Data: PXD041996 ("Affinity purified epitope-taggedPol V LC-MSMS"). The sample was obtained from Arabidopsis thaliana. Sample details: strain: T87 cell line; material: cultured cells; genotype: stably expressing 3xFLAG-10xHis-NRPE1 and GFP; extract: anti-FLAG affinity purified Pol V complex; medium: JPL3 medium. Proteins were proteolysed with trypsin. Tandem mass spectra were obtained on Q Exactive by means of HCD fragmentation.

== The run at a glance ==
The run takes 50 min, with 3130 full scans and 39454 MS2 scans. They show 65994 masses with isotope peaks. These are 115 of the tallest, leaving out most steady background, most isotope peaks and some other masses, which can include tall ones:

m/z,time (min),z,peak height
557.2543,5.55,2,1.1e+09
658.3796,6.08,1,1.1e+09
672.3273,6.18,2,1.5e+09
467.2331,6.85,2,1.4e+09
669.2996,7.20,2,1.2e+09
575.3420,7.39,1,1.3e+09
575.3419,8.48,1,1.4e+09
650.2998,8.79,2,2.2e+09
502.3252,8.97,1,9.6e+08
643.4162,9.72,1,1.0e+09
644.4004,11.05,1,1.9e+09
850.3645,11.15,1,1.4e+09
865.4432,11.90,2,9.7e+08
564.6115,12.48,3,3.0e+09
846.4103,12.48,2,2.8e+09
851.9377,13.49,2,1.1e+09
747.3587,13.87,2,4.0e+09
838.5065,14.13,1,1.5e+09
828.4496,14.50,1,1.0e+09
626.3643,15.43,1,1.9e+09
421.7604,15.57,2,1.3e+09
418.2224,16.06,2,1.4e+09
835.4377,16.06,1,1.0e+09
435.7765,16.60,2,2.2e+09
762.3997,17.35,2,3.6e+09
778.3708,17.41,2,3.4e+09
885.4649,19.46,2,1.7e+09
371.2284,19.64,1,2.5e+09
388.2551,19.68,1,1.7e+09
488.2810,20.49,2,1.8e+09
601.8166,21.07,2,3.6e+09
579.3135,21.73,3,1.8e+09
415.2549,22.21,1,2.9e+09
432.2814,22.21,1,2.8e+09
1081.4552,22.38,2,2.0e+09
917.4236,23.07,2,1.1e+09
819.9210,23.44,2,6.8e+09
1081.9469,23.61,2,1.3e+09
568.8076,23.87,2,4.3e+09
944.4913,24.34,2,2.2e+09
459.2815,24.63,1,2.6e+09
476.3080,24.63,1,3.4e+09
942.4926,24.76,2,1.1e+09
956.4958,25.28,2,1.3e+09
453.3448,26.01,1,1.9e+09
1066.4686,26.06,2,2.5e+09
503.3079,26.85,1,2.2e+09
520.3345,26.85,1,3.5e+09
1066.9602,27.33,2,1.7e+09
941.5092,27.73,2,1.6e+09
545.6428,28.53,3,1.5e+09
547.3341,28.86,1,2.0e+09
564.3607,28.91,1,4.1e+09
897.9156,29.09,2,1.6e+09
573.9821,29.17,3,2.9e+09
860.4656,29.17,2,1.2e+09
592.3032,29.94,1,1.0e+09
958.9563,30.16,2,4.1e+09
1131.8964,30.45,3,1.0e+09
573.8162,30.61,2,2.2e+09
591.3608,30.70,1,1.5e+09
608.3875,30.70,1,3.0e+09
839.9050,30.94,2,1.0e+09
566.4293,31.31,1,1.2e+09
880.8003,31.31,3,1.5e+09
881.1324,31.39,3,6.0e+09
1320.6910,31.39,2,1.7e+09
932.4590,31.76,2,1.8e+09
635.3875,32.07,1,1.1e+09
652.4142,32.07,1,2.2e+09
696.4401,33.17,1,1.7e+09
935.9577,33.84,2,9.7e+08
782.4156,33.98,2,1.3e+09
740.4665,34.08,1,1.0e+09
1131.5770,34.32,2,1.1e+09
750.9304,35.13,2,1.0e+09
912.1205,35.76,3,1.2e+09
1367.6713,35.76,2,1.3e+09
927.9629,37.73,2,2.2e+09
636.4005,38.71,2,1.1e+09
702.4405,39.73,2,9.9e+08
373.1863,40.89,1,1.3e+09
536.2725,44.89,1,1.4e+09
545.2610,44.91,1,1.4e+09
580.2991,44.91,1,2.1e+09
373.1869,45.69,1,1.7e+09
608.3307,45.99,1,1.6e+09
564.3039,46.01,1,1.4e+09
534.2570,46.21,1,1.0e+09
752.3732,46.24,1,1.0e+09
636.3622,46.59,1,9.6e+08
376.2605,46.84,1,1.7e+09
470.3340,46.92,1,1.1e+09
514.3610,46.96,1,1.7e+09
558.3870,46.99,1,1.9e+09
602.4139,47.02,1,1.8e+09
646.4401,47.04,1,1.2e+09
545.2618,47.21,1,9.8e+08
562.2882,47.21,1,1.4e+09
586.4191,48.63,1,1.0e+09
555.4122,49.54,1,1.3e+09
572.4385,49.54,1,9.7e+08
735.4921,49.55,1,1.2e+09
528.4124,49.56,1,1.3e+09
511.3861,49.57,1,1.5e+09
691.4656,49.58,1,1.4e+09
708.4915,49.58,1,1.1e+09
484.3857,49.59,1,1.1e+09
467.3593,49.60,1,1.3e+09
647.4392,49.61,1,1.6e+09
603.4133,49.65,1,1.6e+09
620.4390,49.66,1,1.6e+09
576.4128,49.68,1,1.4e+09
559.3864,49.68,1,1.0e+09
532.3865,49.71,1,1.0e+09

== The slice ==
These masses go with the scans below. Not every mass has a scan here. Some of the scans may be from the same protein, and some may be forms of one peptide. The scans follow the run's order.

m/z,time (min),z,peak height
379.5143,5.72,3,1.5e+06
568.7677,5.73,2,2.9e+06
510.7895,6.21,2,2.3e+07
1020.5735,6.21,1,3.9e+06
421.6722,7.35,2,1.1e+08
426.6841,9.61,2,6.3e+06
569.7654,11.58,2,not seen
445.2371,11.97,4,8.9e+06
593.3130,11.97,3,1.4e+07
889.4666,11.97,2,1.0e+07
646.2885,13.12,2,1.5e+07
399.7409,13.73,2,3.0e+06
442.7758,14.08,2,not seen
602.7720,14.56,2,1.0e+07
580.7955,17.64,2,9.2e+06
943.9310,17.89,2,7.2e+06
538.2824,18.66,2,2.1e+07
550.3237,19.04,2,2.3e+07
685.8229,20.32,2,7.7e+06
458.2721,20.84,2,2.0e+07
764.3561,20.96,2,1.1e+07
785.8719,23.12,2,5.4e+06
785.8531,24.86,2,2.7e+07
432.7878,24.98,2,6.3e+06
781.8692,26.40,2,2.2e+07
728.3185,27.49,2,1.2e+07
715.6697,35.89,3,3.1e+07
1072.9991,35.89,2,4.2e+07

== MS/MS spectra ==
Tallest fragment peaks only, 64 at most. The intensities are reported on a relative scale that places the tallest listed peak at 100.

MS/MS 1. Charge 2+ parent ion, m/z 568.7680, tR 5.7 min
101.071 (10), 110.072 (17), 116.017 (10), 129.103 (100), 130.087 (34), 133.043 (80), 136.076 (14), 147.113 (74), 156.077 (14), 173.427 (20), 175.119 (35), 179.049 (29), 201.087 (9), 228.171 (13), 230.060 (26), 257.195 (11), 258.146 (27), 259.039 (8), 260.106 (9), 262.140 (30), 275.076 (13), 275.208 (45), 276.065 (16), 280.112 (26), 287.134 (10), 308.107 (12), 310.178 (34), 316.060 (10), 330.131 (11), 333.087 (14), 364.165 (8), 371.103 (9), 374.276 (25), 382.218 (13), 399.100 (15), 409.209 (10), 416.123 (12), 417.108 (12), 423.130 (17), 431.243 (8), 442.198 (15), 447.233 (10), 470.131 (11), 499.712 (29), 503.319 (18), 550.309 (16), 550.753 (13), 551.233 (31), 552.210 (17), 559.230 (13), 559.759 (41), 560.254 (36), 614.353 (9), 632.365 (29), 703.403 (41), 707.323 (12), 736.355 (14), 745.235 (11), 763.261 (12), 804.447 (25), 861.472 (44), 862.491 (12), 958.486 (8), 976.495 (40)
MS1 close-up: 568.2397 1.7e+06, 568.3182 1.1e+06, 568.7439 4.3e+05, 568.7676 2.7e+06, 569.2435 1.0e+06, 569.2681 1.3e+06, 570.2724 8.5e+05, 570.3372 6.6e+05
Possible peptides:
1) C[Carbamidomethyl]N[Deamidated]GTAEEVKK, probability 0.99
Ions assigned:
- 129.103: y1-H2O
- 130.087: y1-NH3
- 133.043: a1
- 147.113: y1
- 201.087: internal AE
- 228.171: internal VK
- 257.195: y2-H2O
- 259.039: b2-NH3
- 275.208: y2
- 276.065: b2
- 316.060: b3-NH3
- 330.131: internal AEE
- 333.087: b3
- 374.276: y3
- 416.123: b4-H2O
- 417.108: b4-NH3
- 431.243: y8++
- 503.319: y4
- 559.759: p-H2O++
- 560.254: p-NH3++
- 614.353: y5-H2O
- 632.365: y5
- 703.403: y6
- 763.261: b7
- 804.447: y7
- 861.472: y8
- 958.486: y9-H2O
- 976.495: y9

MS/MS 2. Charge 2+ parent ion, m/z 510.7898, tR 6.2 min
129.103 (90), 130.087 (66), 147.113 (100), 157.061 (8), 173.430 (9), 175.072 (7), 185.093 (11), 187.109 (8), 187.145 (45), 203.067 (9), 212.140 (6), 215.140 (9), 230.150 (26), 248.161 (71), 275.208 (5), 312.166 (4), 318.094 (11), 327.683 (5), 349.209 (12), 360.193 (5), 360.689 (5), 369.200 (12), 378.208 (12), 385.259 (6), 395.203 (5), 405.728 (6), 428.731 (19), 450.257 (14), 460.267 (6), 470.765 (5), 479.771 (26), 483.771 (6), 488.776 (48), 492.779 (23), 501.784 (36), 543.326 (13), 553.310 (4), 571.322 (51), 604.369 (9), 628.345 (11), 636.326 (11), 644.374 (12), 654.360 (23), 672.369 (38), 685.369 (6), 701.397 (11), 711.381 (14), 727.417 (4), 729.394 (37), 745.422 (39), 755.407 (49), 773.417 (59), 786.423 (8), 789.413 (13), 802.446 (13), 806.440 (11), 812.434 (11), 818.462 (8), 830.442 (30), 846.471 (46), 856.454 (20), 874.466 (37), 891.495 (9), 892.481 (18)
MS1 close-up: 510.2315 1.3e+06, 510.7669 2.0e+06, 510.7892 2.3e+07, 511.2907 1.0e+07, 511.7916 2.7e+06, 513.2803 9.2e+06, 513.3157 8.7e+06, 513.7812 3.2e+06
Possible peptides:
1) KANGLSTTTK, probability 0.99
Ions assigned:
- 129.103: y1-H2O
- 130.087: y1-NH3
- 147.113: y1
- 230.150: y2-H2O
- 248.161: y2
- 327.683: b7-H2O++
- 349.209: y3
- 378.208: b8-H2O++
- 428.731: b9-H2O++
- 450.257: y4
- 501.784: p-H2O++
- 543.326: a6
- 553.310: b6-H2O
- 571.322: b6
- 644.374: a7
- 654.360: b7-H2O
- 672.369: b7
- 745.422: a8
- 755.407: b8-H2O
- 773.417: b8
- 846.471: a9
- 856.454: b9-H2O
- 874.466: b9
- 892.481: y9

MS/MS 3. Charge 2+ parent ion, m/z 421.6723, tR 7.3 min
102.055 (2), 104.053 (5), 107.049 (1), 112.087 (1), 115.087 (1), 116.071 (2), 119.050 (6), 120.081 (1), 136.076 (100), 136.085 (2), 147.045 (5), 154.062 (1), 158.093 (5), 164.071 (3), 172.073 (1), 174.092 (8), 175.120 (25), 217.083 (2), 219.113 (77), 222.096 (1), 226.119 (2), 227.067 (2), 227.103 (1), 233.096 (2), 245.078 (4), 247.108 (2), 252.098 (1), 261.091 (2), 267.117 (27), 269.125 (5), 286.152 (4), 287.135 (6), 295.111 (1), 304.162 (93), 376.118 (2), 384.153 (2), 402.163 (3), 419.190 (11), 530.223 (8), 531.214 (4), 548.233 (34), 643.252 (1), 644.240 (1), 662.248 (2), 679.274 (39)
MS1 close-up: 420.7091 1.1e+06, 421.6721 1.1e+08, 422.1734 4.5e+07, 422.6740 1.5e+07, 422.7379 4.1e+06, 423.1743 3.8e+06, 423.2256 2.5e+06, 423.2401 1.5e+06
Possible peptides:
1) YMNGDDK, probability 0.65
2) YNMGDDK, probability 0.05
3) other, probability 0.30
Ions assigned, assuming the first:
- 104.053: Imm-M
- 136.076: Imm-Y
- 172.073: internal NG
- 267.117: a2
- 295.111: b2
- 530.223: y5-H2O
- 531.214: y5-NH3
- 548.233: y5
- 662.248: y6-NH3
- 679.274: y6

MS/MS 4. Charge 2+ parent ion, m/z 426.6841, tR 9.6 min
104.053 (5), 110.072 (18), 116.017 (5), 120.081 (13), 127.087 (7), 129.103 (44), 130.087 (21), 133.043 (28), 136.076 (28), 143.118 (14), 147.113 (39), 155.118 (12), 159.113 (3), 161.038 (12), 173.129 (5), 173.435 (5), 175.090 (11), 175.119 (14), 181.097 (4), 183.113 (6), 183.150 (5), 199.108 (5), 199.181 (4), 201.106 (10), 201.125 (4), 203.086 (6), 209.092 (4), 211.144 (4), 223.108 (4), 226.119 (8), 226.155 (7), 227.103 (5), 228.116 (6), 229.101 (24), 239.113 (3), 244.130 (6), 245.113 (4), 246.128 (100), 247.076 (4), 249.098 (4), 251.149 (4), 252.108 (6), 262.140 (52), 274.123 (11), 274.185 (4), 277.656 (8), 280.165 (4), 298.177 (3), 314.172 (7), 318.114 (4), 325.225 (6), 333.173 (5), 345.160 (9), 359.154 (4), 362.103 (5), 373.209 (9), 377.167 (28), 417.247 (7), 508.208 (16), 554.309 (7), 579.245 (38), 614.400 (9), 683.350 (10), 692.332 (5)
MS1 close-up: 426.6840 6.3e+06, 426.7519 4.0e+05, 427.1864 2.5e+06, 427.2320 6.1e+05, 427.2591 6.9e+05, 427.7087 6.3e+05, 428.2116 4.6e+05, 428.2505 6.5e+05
Possible peptides:
1) C[Carbamidomethyl]LAMDDK, probability 0.99
Ions assigned:
- 104.053: Imm-M
- 129.103: y1-H2O
- 130.087: y1-NH3
- 133.043: a1
- 147.113: y1
- 175.090: internal AM-CO
- 203.086: internal AM
- 244.130: y2-H2O
- 245.113: y2-NH3
- 246.128: a2
- 247.076: internal MD
- 262.140: y2
- 274.123: b2
- 318.114: internal AMD
- 345.160: b3
- 359.154: y3-H2O
- 362.103: internal MDD
- 377.167: y3
- 508.208: y4
- 579.245: y5
- 692.332: y6

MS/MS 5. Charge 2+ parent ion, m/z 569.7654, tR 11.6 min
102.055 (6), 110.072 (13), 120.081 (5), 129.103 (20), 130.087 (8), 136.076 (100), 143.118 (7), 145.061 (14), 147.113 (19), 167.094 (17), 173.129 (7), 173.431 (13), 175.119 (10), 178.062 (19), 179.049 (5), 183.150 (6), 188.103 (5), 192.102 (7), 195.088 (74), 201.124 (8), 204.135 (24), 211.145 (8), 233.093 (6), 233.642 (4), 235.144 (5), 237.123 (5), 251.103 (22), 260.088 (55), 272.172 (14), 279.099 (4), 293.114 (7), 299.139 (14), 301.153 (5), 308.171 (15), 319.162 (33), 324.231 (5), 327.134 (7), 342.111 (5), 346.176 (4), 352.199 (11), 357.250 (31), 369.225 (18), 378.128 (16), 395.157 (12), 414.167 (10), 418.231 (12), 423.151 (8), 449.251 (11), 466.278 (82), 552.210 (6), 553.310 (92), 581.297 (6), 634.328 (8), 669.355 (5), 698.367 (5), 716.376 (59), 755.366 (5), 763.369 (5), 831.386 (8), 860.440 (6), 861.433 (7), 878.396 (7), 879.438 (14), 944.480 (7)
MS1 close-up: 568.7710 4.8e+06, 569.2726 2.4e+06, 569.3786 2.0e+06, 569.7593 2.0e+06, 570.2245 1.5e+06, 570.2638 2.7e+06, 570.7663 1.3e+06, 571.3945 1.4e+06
Possible peptides:
1) SGDYYSPPPR, probability 0.99
Ions assigned:
- 136.076: Imm-Y
- 145.061: b2
- 175.119: y1
- 233.093: internal YS-H2O
- 251.103: internal YS
- 260.088: b3
- 272.172: y2
- 279.099: internal DY
- 299.139: internal YY-CO
- 327.134: internal YY
- 352.199: y3-NH3
- 369.225: y3
- 395.157: a4
- 414.167: internal YYS
- 423.151: b4
- 449.251: y4-NH3
- 466.278: y4
- 553.310: y5
- 698.367: y6-H2O
- 716.376: y6
- 861.433: y7-H2O
- 879.438: y7

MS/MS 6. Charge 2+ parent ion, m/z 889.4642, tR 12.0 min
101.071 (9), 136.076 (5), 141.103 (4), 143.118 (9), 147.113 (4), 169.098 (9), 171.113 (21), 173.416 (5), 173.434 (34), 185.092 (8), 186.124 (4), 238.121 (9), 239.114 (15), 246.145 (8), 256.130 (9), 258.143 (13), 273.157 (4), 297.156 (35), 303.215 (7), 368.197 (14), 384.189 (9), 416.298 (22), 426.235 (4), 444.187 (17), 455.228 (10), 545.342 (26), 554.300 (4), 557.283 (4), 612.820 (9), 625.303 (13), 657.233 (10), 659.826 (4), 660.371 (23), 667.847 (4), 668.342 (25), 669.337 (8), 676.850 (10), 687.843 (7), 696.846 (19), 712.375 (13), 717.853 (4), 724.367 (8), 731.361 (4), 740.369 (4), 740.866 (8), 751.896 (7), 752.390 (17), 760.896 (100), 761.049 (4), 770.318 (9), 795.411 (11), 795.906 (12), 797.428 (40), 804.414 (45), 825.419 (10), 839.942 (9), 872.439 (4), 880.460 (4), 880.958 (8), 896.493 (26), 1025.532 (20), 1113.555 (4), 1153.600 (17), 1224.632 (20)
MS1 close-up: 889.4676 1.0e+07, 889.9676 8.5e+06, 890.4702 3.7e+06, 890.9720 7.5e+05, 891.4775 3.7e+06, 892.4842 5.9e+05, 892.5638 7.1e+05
Possible peptides:
1) VASPAQAQEVHDELRK, probability 0.99
Ions assigned:
- 101.071: Imm-Q
- 141.103: internal PA-CO
- 143.118: a2
- 147.113: y1
- 169.098: internal PA
- 171.113: b2
- 185.092: internal SP
- 238.121: internal ASP-H2O
- 256.130: internal ASP
- 258.143: b3
- 297.156: internal PAQ
- 303.215: y2
- 384.189: internal SPAQ
- 416.298: y3
- 426.235: b5
- 545.342: y4
- 554.300: b6
- 612.820: y10++
- 660.371: y5
- 667.847: y11-H2O++
- 668.342: y11-NH3++
- 676.850: y11++
- 712.375: y12++
- 751.896: y13-H2O++
- 752.390: y13-NH3++
- 760.896: y13++
- 795.411: y14-H2O++
- 795.906: y14-NH3++
- 797.428: y6
- 804.414: y14++
- 839.942: y15++
- 880.460: p-H2O++
- 880.958: p-NH3++
- 896.493: y7
- 1025.532: y8
- 1153.600: y9
- 1224.632: y10

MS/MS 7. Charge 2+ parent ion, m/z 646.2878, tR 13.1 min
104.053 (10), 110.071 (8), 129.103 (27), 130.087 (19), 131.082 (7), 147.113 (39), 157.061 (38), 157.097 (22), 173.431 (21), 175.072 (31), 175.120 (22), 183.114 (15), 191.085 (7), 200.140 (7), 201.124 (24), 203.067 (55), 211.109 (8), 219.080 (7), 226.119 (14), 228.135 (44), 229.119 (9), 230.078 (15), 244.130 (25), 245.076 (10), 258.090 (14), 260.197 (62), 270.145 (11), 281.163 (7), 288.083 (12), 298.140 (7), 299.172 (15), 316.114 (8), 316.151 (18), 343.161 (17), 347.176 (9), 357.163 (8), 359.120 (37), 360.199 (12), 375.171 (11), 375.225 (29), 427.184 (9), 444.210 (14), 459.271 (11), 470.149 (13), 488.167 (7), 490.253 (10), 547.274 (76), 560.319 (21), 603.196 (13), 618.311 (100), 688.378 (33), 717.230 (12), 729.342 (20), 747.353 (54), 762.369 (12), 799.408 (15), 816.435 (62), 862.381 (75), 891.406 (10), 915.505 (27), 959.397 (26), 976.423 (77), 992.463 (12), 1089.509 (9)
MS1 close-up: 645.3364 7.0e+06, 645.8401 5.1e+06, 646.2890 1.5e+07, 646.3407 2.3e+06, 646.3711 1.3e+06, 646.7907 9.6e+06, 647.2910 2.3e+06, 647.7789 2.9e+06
Possible peptides:
1) SDLNDEAGDDIK, probability 0.99
Ions assigned:
- 129.103: y1-H2O
- 130.087: y1-NH3
- 147.113: y1
- 175.072: a2
- 200.140: internal LN-CO
- 201.124: internal DL-CO
- 203.067: b2
- 228.135: internal LN
- 229.119: internal DL
- 230.078: internal ND
- 245.076: internal DE
- 260.197: y2
- 288.083: internal GDD
- 298.140: b3-H2O
- 316.114: internal DEA
- 316.151: b3
- 343.161: internal DLN
- 359.120: internal NDE
- 375.225: y3
- 490.253: y4
- 547.274: y5
- 618.311: y6
- 729.342: y7-H2O
- 747.353: y7
- 862.381: y8
- 959.397: y9-NH3
- 976.423: y9
- 1089.509: y10

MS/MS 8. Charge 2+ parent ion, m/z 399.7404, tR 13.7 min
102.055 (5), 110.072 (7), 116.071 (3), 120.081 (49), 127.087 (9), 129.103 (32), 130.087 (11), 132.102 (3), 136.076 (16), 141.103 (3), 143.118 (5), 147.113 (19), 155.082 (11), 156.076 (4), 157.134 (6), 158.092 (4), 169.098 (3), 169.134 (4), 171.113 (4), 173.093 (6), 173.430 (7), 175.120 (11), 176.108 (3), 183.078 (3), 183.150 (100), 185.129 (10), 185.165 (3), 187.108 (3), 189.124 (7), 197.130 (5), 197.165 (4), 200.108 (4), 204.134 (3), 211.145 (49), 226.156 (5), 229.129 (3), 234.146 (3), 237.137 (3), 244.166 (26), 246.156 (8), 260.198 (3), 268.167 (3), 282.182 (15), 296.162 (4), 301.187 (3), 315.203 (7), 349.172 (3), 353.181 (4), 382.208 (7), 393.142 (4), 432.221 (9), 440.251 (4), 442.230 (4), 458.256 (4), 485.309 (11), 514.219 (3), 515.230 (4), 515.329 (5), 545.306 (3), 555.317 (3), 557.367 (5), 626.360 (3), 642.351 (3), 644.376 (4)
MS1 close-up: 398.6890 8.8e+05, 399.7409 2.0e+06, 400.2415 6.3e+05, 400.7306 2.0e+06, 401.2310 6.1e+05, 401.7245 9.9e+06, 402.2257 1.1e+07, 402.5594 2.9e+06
Possible peptides:
1) VVDGLAPK, probability 0.70
2) other, probability 0.30
Ions assigned:
- 129.103: y1-H2O
- 130.087: y1-NH3
- 147.113: y1
- 226.156: y2-H2O
- 244.166: y2
- 296.162: b3-H2O
- 315.203: y3
- 353.181: b4-H2O
- 485.309: y5
- 555.317: b6

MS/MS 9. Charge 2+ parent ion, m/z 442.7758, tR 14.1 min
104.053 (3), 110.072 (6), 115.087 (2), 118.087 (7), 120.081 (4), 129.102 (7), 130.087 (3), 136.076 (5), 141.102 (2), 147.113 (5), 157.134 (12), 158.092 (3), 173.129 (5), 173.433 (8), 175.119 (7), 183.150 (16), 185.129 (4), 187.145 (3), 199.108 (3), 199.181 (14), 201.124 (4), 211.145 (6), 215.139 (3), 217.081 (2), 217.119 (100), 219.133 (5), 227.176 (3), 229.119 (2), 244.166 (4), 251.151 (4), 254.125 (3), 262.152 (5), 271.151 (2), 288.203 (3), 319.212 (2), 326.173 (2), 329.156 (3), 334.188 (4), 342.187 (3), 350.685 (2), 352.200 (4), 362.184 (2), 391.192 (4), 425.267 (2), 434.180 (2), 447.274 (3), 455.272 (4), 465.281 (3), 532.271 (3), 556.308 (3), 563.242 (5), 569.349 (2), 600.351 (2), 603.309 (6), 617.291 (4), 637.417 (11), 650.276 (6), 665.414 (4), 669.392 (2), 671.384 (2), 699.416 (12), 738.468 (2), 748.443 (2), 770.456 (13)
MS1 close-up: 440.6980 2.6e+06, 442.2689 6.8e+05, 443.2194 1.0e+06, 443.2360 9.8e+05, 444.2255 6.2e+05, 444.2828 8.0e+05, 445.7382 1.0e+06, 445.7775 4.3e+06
Possible peptides: no peptide assigned

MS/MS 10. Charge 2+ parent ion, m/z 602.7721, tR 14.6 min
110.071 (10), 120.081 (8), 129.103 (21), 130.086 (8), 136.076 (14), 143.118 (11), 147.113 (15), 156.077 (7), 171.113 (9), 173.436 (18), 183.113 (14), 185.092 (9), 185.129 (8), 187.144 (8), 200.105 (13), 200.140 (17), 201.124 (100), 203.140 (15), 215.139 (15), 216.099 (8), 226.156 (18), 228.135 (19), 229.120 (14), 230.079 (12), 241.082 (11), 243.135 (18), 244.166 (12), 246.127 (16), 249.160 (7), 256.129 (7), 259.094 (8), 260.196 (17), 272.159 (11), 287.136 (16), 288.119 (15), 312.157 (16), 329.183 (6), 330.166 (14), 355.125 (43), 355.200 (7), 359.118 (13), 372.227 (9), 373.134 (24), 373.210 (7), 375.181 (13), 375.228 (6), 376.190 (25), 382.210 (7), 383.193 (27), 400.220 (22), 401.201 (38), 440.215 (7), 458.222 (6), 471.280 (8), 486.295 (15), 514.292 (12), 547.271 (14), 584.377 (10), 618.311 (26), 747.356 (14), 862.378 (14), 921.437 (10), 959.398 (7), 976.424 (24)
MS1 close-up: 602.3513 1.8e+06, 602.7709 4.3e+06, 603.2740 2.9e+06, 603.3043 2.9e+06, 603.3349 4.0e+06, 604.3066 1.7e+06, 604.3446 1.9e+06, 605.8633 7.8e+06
Relative to scan 7, this peptide measures about 87.03 Da lighter. Shared peaks include that scan's y1, y2, y3, y5, y6, y7, y8 and y9. Shifted by that mass: scan 7's b3 to 229.120 (b2 here).
Possible peptides:
1) DLNDEAGDDIK, probability 0.99
Ions assigned:
- 129.103: y1-H2O
- 130.086: y1-NH3
- 147.113: y1
- 201.124: a2
- 229.120: b2
- 260.196: y2
- 359.118: internal NDE
- 373.134: internal DEAG
- 375.228: y3
- 547.271: y5
- 618.311: y6
- 747.356: y7
- 862.378: y8
- 959.398: y9-NH3
- 976.424: y9

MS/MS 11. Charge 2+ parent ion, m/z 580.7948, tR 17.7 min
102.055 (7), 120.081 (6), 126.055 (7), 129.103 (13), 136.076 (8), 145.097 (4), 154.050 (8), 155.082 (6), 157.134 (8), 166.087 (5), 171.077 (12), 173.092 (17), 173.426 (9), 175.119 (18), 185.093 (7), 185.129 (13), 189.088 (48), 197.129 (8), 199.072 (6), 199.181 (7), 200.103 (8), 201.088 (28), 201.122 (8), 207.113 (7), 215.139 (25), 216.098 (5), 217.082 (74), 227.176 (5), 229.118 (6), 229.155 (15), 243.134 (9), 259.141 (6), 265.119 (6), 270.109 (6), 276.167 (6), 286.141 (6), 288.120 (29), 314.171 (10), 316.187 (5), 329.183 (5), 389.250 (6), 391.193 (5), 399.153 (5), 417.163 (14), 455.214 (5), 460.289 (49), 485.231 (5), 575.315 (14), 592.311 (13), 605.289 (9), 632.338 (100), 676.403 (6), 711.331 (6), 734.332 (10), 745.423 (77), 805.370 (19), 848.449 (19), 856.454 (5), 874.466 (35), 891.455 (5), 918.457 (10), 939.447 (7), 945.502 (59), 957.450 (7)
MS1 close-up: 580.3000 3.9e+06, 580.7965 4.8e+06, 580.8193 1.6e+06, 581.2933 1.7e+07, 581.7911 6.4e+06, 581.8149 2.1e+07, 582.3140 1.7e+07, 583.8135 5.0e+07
Possible peptides:
1) EIIAEVDTDR, probability 0.90
Ions assigned:
- 102.055: a1
- 175.119: y1
- 215.139: a2
- 243.134: b2
- 391.193: y3
- 605.289: y5
- 734.332: y6
- 805.370: y7
- 918.457: y8
Likely also present: AGALGDSVTITR (2+, m/z 580.82): b3 200.103, y2 276.167, y3 389.250, y6 676.403, y8 848.449

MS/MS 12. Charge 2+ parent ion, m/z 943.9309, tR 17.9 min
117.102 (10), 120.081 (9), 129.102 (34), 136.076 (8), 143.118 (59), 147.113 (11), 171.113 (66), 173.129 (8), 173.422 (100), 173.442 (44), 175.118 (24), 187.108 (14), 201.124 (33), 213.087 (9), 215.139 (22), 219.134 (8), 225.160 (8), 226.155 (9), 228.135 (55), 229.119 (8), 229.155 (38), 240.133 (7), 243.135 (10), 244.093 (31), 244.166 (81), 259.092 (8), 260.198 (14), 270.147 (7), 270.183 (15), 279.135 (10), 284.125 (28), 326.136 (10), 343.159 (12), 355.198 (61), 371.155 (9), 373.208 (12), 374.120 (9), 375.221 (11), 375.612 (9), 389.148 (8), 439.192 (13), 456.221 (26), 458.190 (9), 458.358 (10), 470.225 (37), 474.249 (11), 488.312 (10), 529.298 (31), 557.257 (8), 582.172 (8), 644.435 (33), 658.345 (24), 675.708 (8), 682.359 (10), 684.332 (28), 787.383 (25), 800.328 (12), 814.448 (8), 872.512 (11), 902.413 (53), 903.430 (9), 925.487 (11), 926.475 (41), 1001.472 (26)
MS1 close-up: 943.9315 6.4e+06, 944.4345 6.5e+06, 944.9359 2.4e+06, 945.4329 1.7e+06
Possible peptides:
1) AVVQDDEEVDEEGVEPK, probability 0.99
Ions assigned:
- 129.102: y1-H2O
- 143.118: a2
- 147.113: y1
- 171.113: b2
- 226.155: y2-H2O
- 244.166: y2
- 270.183: b3
- 343.159: internal VQD
- 355.198: y3-H2O
- 373.208: y3
- 374.120: internal DEE
- 458.190: internal VQDD
- 529.298: y5
- 557.257: y10-NH3++
- 658.345: y6
- 787.383: y7
- 902.413: y8
- 1001.472: y9

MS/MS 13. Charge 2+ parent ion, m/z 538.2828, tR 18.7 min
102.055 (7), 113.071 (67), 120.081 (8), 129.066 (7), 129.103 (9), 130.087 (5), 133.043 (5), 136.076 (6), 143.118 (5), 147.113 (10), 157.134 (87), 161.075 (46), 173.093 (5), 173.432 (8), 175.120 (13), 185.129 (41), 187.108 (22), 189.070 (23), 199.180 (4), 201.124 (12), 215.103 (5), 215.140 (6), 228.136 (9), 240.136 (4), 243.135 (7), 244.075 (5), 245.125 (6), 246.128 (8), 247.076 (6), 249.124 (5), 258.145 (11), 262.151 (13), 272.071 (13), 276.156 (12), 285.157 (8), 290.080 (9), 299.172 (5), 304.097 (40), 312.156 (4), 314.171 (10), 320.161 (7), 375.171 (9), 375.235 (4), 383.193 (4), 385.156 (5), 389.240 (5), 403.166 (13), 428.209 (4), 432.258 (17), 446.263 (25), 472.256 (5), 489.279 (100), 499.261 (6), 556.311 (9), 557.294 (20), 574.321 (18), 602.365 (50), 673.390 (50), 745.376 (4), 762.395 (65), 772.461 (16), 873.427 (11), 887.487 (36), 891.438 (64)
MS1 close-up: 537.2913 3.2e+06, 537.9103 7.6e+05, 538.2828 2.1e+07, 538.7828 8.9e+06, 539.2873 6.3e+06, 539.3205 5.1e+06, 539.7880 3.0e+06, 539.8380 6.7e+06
Possible peptides:
1) GMDVVQGIEK, probability 0.90
Ions assigned:
- 102.055: Imm-E
- 129.103: y1-H2O
- 130.087: y1-NH3
- 147.113: y1
- 161.075: a2
- 189.070: b2
- 258.145: y2-H2O
- 276.156: y2
- 285.157: internal VQG
- 299.172: internal QGI
- 304.097: b3
- 314.171: internal DVV
- 375.171: a4
- 385.156: b4-H2O
- 389.240: y3
- 403.166: b4
- 446.263: y4
- 556.311: y5-H2O
- 557.294: y5-NH3
- 574.321: y5
- 673.390: y6
- 772.461: y7
- 887.487: y8

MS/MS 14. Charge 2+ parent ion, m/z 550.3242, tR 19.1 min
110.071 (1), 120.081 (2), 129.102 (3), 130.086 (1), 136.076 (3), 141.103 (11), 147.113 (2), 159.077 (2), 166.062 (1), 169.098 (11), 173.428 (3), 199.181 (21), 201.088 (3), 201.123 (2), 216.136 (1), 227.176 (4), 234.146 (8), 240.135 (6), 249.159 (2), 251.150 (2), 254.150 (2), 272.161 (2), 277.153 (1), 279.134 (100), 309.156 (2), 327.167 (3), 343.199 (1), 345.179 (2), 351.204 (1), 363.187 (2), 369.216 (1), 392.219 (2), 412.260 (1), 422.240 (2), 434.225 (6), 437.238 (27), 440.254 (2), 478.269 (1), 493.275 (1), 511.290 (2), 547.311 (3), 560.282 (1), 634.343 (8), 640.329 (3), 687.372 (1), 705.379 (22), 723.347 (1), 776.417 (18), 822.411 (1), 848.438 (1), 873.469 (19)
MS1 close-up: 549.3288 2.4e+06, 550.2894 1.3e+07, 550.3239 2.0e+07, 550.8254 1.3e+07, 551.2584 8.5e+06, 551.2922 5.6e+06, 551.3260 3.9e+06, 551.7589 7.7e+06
Possible peptides:
1) LIPAASLAESK, probability 0.99
Ions assigned:
- 129.102: y1-H2O
- 130.086: y1-NH3
- 141.103: internal PA-CO
- 147.113: y1
- 159.077: internal AS
- 169.098: internal PA
- 199.181: a2
- 201.088: internal AE
- 201.123: internal SL
- 216.136: y2-H2O
- 227.176: b2
- 234.146: y2
- 240.135: internal PAA
- 254.150: internal ASL-H2O
- 272.161: internal ASL
- 327.167: internal PAAS
- 343.199: internal AASL
- 345.179: y3-H2O
- 363.187: y3
- 434.225: y4
- 437.238: y9++
- 440.254: internal PAASL
- 511.290: internal PAASLA
- 547.311: y5
- 634.343: y6
- 687.372: y7-H2O
- 705.379: y7
- 776.417: y8
- 873.469: y9

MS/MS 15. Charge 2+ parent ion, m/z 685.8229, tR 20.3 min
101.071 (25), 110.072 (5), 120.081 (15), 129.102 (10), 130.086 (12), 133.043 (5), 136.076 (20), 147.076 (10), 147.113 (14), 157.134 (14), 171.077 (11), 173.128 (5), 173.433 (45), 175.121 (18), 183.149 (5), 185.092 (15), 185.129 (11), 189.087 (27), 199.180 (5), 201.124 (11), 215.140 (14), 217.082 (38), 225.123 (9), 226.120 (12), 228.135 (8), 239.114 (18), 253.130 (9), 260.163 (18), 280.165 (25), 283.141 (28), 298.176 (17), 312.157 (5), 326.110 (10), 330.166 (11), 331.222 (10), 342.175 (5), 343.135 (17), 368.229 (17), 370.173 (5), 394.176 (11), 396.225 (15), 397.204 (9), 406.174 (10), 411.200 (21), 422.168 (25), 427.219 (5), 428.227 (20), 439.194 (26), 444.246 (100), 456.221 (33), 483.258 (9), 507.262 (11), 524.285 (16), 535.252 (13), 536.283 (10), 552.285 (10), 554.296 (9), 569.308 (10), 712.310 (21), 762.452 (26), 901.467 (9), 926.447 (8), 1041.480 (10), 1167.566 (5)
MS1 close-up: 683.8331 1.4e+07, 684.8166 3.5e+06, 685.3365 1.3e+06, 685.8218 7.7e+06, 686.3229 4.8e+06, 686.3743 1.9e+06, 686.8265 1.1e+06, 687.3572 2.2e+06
Possible peptides:
1) SELDTLGEESYK, probability 0.99
Ions assigned:
- 129.102: y1-H2O
- 130.086: y1-NH3
- 136.076: Imm-Y
- 147.113: y1
- 189.087: a2
- 217.082: b2
- 312.157: b3-H2O
- 330.166: b3
- 397.204: y3
- 712.310: y6
- 926.447: y8
- 1041.480: y9

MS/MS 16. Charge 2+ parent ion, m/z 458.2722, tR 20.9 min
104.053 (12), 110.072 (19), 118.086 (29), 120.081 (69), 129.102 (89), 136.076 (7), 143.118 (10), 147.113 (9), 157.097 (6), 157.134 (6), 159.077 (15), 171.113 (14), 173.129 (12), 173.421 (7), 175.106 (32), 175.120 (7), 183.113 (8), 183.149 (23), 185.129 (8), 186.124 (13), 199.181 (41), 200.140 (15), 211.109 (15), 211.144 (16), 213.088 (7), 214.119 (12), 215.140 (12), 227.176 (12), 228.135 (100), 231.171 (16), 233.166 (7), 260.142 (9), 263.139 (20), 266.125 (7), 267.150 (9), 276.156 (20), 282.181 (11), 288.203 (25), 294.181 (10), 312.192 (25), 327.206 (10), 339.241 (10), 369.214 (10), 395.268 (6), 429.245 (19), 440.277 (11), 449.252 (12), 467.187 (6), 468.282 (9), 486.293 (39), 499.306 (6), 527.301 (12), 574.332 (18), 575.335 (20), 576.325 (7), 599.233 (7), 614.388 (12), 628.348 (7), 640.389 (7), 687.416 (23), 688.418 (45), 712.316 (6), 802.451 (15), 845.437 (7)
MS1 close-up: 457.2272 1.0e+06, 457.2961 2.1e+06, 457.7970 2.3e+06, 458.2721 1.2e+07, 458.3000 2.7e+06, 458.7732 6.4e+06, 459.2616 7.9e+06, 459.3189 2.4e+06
Possible peptides:
1) LGMKPITGV, probability 0.99
Ions assigned:
- 104.053: Imm-M
- 118.086: y1
- 143.118: a2
- 157.097: y2-H2O
- 171.113: b2
- 175.106: y2
- 276.156: y3
- 468.282: y5-H2O
- 486.293: y5
- 499.306: a5
- 527.301: b5
- 614.388: y6
- 640.389: b6
- 802.451: y8

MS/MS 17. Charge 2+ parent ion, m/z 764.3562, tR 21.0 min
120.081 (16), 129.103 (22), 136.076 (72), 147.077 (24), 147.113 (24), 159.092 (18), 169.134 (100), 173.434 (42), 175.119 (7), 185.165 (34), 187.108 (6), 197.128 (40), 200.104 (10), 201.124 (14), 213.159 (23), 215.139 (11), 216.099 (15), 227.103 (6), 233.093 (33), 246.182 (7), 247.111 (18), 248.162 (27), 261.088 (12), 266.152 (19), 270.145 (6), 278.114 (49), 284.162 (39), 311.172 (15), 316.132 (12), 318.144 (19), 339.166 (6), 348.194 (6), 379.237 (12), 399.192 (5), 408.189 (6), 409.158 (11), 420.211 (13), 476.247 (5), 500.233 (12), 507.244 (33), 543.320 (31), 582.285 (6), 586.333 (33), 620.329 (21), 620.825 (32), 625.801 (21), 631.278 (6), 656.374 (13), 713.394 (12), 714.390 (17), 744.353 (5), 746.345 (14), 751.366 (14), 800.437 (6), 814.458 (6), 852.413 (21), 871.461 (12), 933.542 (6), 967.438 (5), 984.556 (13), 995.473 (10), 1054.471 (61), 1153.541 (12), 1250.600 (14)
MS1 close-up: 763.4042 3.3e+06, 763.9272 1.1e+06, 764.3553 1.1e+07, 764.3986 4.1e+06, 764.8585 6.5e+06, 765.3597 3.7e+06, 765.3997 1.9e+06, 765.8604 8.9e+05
Possible peptides:
1) YNPVSDTMISGDTK, probability 0.99
Ions assigned:
- 129.103: y1-H2O
- 136.076: Imm-Y
- 147.113: y1
- 248.162: y2
- 261.088: b2-NH3
- 266.152: internal PVS-H2O
- 278.114: b2
- 284.162: internal PVS
- 311.172: internal NPV
- 420.211: y4
- 500.233: internal PVSDT
- 507.244: y5
- 620.329: y6
- 625.801: y12++
- 631.278: internal PVSDTM
- 751.366: y7
- 852.413: y8
- 967.438: y9
- 1054.471: y10
- 1153.541: y11
- 1250.600: y12

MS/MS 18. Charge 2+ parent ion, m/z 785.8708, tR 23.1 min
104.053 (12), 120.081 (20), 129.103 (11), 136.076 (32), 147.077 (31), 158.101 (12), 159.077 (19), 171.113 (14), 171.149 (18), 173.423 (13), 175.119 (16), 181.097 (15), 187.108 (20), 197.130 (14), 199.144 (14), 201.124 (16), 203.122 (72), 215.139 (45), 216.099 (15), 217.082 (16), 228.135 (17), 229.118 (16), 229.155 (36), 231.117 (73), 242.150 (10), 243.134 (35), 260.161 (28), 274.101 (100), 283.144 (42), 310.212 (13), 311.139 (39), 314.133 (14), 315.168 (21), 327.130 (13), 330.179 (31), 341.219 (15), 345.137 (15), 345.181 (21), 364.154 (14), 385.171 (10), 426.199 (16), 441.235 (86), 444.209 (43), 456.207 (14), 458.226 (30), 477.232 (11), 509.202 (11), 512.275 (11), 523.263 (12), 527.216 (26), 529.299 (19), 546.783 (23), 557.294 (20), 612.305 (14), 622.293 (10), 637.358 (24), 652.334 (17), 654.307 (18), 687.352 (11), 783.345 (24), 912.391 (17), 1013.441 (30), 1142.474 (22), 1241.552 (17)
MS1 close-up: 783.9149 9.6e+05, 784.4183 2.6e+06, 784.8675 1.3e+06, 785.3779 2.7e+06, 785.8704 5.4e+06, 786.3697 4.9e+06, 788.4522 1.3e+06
Possible peptides:
1) MVVVETEEMYNAR, probability 0.99
Ions assigned:
- 104.053: Imm-M
- 136.076: Imm-Y
- 175.119: y1
- 203.122: a2
- 231.117: b2
- 330.179: b3
- 523.263: y4
- 654.307: y5
- 783.345: y6
- 912.391: y7
- 1013.441: y8
- 1142.474: y9
- 1241.552: y10

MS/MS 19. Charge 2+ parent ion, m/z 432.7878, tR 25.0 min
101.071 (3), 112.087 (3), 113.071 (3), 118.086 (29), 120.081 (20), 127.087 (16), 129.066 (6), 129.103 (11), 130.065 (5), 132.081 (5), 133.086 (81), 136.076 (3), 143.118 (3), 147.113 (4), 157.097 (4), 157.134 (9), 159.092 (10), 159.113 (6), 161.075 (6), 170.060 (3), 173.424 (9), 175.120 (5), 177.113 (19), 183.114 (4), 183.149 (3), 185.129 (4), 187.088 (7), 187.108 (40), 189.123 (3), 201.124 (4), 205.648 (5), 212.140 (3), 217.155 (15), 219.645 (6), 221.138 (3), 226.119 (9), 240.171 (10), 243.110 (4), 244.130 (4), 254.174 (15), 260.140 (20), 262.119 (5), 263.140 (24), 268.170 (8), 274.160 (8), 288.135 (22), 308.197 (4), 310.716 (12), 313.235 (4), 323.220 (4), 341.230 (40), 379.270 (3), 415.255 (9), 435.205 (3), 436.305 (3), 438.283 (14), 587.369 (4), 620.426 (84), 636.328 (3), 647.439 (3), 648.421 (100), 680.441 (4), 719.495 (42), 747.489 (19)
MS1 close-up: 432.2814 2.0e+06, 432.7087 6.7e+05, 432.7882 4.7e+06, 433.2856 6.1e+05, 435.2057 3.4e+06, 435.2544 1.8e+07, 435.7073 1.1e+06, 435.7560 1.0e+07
Possible peptides:
1) ALRPPLVV, probability 0.98
Ions assigned:
- 112.087: Imm-R-NH3
- 118.086: y1
- 157.134: a2
- 185.129: b2
- 217.155: y2
- 219.645: b4++
- 268.170: b5++
- 308.197: internal PPL
- 313.235: a3
- 323.220: b3-H2O
- 341.230: b3
- 438.283: b4
- 620.426: a6
- 648.421: b6
- 680.441: y6
- 719.495: a7
- 747.489: b7

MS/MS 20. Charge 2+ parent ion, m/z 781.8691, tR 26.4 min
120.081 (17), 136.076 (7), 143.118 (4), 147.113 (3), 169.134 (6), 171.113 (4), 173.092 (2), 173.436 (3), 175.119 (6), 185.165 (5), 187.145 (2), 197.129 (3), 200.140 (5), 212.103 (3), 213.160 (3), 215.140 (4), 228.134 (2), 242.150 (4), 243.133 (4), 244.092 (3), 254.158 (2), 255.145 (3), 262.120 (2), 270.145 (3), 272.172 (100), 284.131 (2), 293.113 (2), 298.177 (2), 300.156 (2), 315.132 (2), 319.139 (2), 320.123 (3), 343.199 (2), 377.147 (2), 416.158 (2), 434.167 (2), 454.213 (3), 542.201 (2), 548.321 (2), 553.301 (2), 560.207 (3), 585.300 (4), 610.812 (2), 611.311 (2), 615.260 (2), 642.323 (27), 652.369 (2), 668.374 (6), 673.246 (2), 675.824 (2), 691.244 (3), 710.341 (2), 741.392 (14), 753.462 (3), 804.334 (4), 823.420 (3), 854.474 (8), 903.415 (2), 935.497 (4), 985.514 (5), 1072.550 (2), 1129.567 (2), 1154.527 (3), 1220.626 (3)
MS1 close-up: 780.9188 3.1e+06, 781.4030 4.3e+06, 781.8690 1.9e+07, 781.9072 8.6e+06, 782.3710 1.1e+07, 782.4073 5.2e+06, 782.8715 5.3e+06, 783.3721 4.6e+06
Possible peptides:
1) GGFGDGSMLVGPTDPR, probability 0.99
Ions assigned:
- 120.081: Imm-F
- 175.119: y1
- 185.165: internal LV-CO
- 213.160: internal LV
- 255.145: y2-NH3
- 262.120: b3
- 272.172: y2
- 319.139: b4
- 320.123: internal FGD
- 377.147: internal GFGD
- 416.158: b5-H2O
- 434.167: b5
- 560.207: b7-H2O
- 585.300: y5
- 642.323: y6
- 741.392: y7
- 804.334: b9-H2O
- 854.474: y8
- 985.514: y9
- 1072.550: y10
- 1129.567: y11

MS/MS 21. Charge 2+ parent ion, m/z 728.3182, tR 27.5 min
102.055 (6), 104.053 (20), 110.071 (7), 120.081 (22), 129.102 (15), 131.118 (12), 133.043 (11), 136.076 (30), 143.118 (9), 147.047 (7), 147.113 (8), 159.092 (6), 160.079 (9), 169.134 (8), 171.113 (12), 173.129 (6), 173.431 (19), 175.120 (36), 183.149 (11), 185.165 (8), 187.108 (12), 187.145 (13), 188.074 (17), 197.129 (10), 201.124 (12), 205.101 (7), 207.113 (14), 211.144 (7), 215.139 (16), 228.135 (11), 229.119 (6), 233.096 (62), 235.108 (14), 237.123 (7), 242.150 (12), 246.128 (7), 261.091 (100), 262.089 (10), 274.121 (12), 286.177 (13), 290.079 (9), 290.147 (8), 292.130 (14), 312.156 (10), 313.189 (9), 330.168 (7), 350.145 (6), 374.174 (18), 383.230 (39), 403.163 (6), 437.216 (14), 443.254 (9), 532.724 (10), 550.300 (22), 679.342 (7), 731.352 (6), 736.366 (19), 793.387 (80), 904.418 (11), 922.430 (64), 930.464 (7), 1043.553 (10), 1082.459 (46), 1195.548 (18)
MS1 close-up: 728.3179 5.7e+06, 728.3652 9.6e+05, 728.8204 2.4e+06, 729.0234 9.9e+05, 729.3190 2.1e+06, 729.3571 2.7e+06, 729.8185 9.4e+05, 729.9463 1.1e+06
Possible peptides:
1) MELC[Carbamidomethyl]EGGELFDR, probability 0.50
2) MEIC[Carbamidomethyl]EGGELFDR, probability 0.50
Ions assigned, assuming the first:
- 102.055: Imm-E
- 104.053: Imm-M
- 120.081: Imm-F
- 133.043: Imm-C(cam)
- 175.120: y1
- 233.096: a2
- 246.128: internal LC[Carbamidomethyl]-CO
- 261.091: b2
- 274.121: internal LC[Carbamidomethyl]
- 290.079: internal C[Carbamidomethyl]E
- 290.147: y2
- 374.174: b3
- 403.163: internal ELC[Carbamidomethyl]
- 437.216: y3
- 532.724: y9-H2O++
- 550.300: y4
- 679.342: y5
- 736.366: y6
- 793.387: y7
- 904.418: y8-H2O
- 922.430: y8
- 1082.459: y9
- 1195.548: y10

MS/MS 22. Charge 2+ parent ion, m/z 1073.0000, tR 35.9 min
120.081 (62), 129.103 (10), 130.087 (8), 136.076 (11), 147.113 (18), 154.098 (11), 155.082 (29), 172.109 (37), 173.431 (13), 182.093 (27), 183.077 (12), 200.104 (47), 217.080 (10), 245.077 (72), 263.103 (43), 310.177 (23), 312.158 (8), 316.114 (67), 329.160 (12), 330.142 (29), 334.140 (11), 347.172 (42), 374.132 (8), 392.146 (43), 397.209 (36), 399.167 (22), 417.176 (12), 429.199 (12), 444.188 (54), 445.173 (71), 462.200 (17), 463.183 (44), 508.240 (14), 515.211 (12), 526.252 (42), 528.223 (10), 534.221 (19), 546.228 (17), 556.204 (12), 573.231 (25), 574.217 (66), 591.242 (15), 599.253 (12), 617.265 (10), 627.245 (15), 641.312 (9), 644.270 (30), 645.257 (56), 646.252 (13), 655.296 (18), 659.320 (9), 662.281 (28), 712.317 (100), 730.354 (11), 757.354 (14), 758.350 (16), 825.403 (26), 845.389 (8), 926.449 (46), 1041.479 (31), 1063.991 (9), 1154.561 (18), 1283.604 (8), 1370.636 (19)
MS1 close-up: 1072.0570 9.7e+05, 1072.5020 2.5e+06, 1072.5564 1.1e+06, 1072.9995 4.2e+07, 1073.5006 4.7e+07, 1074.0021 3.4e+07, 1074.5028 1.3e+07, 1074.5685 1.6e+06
Against scan 15, the neutral mass is about 774.35 Da heavier. Shared peaks include that scan's y1, y3, y6, y8 and y9.
Possible peptides:
1) QAFDEAISELDTLGEESYK, probability 0.99
Ions assigned:
- 120.081: Imm-F
- 129.103: y1-H2O
- 130.087: y1-NH3
- 136.076: Imm-Y
- 147.113: y1
- 172.109: a2
- 182.093: b2-H2O
- 183.077: b2-NH3
- 200.104: b2
- 245.077: internal DE
- 263.103: internal FD
- 310.177: y2
- 316.114: internal DEA
- 329.160: b3-H2O
- 330.142: b3-NH3
- 334.140: internal AFD
- 347.172: b3
- 392.146: internal FDE
- 397.209: y3
- 429.199: internal DEAI
- 444.188: b4-H2O
- 445.173: b4-NH3
- 462.200: b4
- 463.183: internal AFDE
- 508.240: y4-H2O
- 526.252: y4
- 573.231: b5-H2O
- 574.217: b5-NH3
- 591.242: b5
- 644.270: b6-H2O
- 645.257: b6-NH3
- 655.296: y5
- 662.281: b6
- 712.317: y6
- 757.354: b7-H2O
- 825.403: y7
- 926.449: y8
- 1041.479: y9
- 1063.991: p-H2O++
- 1154.561: y10
- 1283.604: y11
- 1370.636: y12

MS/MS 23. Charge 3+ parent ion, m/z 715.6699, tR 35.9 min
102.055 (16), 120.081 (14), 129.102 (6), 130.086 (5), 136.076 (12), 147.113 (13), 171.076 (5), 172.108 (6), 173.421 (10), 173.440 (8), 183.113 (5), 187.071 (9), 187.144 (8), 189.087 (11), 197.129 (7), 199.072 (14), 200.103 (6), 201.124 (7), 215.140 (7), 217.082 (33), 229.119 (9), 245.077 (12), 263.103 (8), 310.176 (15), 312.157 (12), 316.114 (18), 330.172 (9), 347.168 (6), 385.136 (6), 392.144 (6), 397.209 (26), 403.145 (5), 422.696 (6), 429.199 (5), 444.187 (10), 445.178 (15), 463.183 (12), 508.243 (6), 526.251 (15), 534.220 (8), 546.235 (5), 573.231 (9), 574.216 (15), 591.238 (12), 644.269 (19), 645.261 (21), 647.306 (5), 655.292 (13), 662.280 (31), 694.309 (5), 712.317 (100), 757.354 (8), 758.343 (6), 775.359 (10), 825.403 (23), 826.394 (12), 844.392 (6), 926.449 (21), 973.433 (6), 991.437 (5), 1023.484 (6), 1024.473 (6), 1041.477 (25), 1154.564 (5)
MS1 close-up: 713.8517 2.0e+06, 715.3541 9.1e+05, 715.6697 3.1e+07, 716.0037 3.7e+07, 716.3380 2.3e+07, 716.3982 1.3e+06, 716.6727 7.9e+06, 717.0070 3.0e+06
The same neutral mass as scan 22, in a different charge state and at about the same time. Shared peaks include scan 22's y3, y4, y5, y6, y7, y8, y9 and y10.
Possible peptides:
1) QAFDEAISELDTLGEESYK, probability 0.99
Ions assigned:
- 102.055: Imm-E
- 120.081: Imm-F
- 129.102: y1-H2O
- 130.086: y1-NH3
- 136.076: Imm-Y
- 147.113: y1
- 172.108: a2
- 183.113: internal IS-H2O
- 187.071: internal GE
- 187.144: internal TL-CO
- 189.087: internal SE-CO
- 197.129: internal TL-H2O
- 199.072: internal SE-H2O
- 200.103: b2
- 201.124: internal IS
- 215.140: internal TL
- 217.082: internal SE
- 229.119: internal LD
- 245.077: internal DE
- 263.103: internal FD
- 310.176: y2
- 316.114: internal DEA
- 347.168: b3
- 392.144: internal FDE
- 397.209: y3
- 403.145: internal GEES
- 429.199: internal DEAI
- 444.187: b4-H2O
- 445.178: b4-NH3
- 463.183: internal AFDE
- 508.243: y4-H2O
- 526.251: y4
- 573.231: b5-H2O
- 574.216: b5-NH3
- 591.238: b5
- 644.269: b6-H2O
- 645.261: b6-NH3
- 655.292: y5
- 662.280: b6
- 694.309: y6-H2O
- 712.317: y6
- 757.354: b7-H2O
- 758.343: b7-NH3
- 775.359: b7
- 825.403: y7
- 844.392: b8-H2O
- 926.449: y8
- 973.433: y17++
- 991.437: b9
- 1041.477: y9
- 1154.564: y10

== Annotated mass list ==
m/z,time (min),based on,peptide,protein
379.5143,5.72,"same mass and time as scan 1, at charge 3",C[Carbamidomethyl]N[Deamidated]GTAEEVKK,CTIMC
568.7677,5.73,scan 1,C[Carbamidomethyl]N[Deamidated]GTAEEVKK,CTIMC
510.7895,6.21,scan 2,KANGLSTTTK,hypothetical protein (A0A7G2FF25)
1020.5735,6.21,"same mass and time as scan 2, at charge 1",KANGLSTTTK,hypothetical protein (A0A7G2FF25)
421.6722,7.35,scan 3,YMNGDDK (uncertain),-
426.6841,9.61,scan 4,C[Carbamidomethyl]LAMDDK,At3g53970
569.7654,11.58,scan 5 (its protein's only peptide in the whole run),SGDYYSPPPR,SCL33 (rests on one peptide)
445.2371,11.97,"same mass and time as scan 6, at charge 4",VASPAQAQEVHDELRK,CTIMC
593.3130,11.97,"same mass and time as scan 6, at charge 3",VASPAQAQEVHDELRK,CTIMC
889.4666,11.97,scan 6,VASPAQAQEVHDELRK,CTIMC
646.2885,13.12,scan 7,SDLNDEAGDDIK,GRF5
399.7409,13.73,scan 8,VVDGLAPK (uncertain),-
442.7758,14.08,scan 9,unknown,-
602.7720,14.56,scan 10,DLNDEAGDDIK,GRF5
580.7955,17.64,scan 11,EIIAEVDTDR,CPK3
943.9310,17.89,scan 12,AVVQDDEEVDEEGVEPK,At3g12390
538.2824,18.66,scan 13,GMDVVQGIEK,CYP71
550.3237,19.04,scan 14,LIPAASLAESK,GRF5
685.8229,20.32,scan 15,SELDTLGEESYK,GRF5 (or a close relative)
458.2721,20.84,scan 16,LGMKPITGV,At3g12390 (or a close relative)
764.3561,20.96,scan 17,YNPVSDTMISGDTK,CYP71
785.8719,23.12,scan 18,MVVVETEEMYNAR,Large ribosomal subunit protein uL30m (A0A178U792)
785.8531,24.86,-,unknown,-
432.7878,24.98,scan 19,ALRPPLVV,Large ribosomal subunit protein uL30m (A0A178U792)
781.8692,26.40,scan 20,GGFGDGSMLVGPTDPR,At3g53970
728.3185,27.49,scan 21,MELC[Carbamidomethyl]EGGELFDR (I or L uncertain),CPK3 (or a close relative)
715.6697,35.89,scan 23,QAFDEAISELDTLGEESYK,GRF5 (or a close relative)
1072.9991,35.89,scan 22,QAFDEAISELDTLGEESYK,GRF5 (or a close relative)

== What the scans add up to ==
- Scans 1 and 6: 2 peptides of Triosephosphate isomerase, cytosolic (CTIMC, P48491). These scans cover residues 13-22 and 176-191 of its 254 residues.
- Scans 4 and 20: 2 peptides of Probable proteasome inhibitor (At3g53970, Q9M330). These scans cover residues 91-97 and 218-233 of its 302 residues.
- Scans 7, 10, 14, 15, 22 and 23: 5 peptides of 14-3-3-like protein GF14 upsilon (GRF5, P42645). These scans cover residues 113-123, 202-220 and 238-249 of its 268 residues. 2 of the peptides could also come from a close relative.
- Scans 11 and 21: 2 peptides of Calcium-dependent protein kinase 3 (CPK3, Q42479). These scans cover residues 156-167 and 493-502 of its 529 residues. 1 of the peptides could also come from a close relative.
- Scans 12 and 16: 2 peptides of Nascent polypeptide-associated complex subunit alpha-like protein 1 (At3g12390, Q9LHG9). These scans cover residues 73-81 and 151-167 of its 203 residues. 1 of the peptides could also come from a close relative.
- Scans 13 and 17: 2 peptides of Peptidyl-prolyl cis-trans isomerase CYP71 (CYP71, Q8W4D0). These scans cover residues 211-224 and 599-608 of its 631 residues.
- Scans 18 and 19: 2 peptides of Large ribosomal subunit protein uL30m (At5g55140, A0A178U792). These scans cover residues 68-80 and 89-96 of its 109 residues.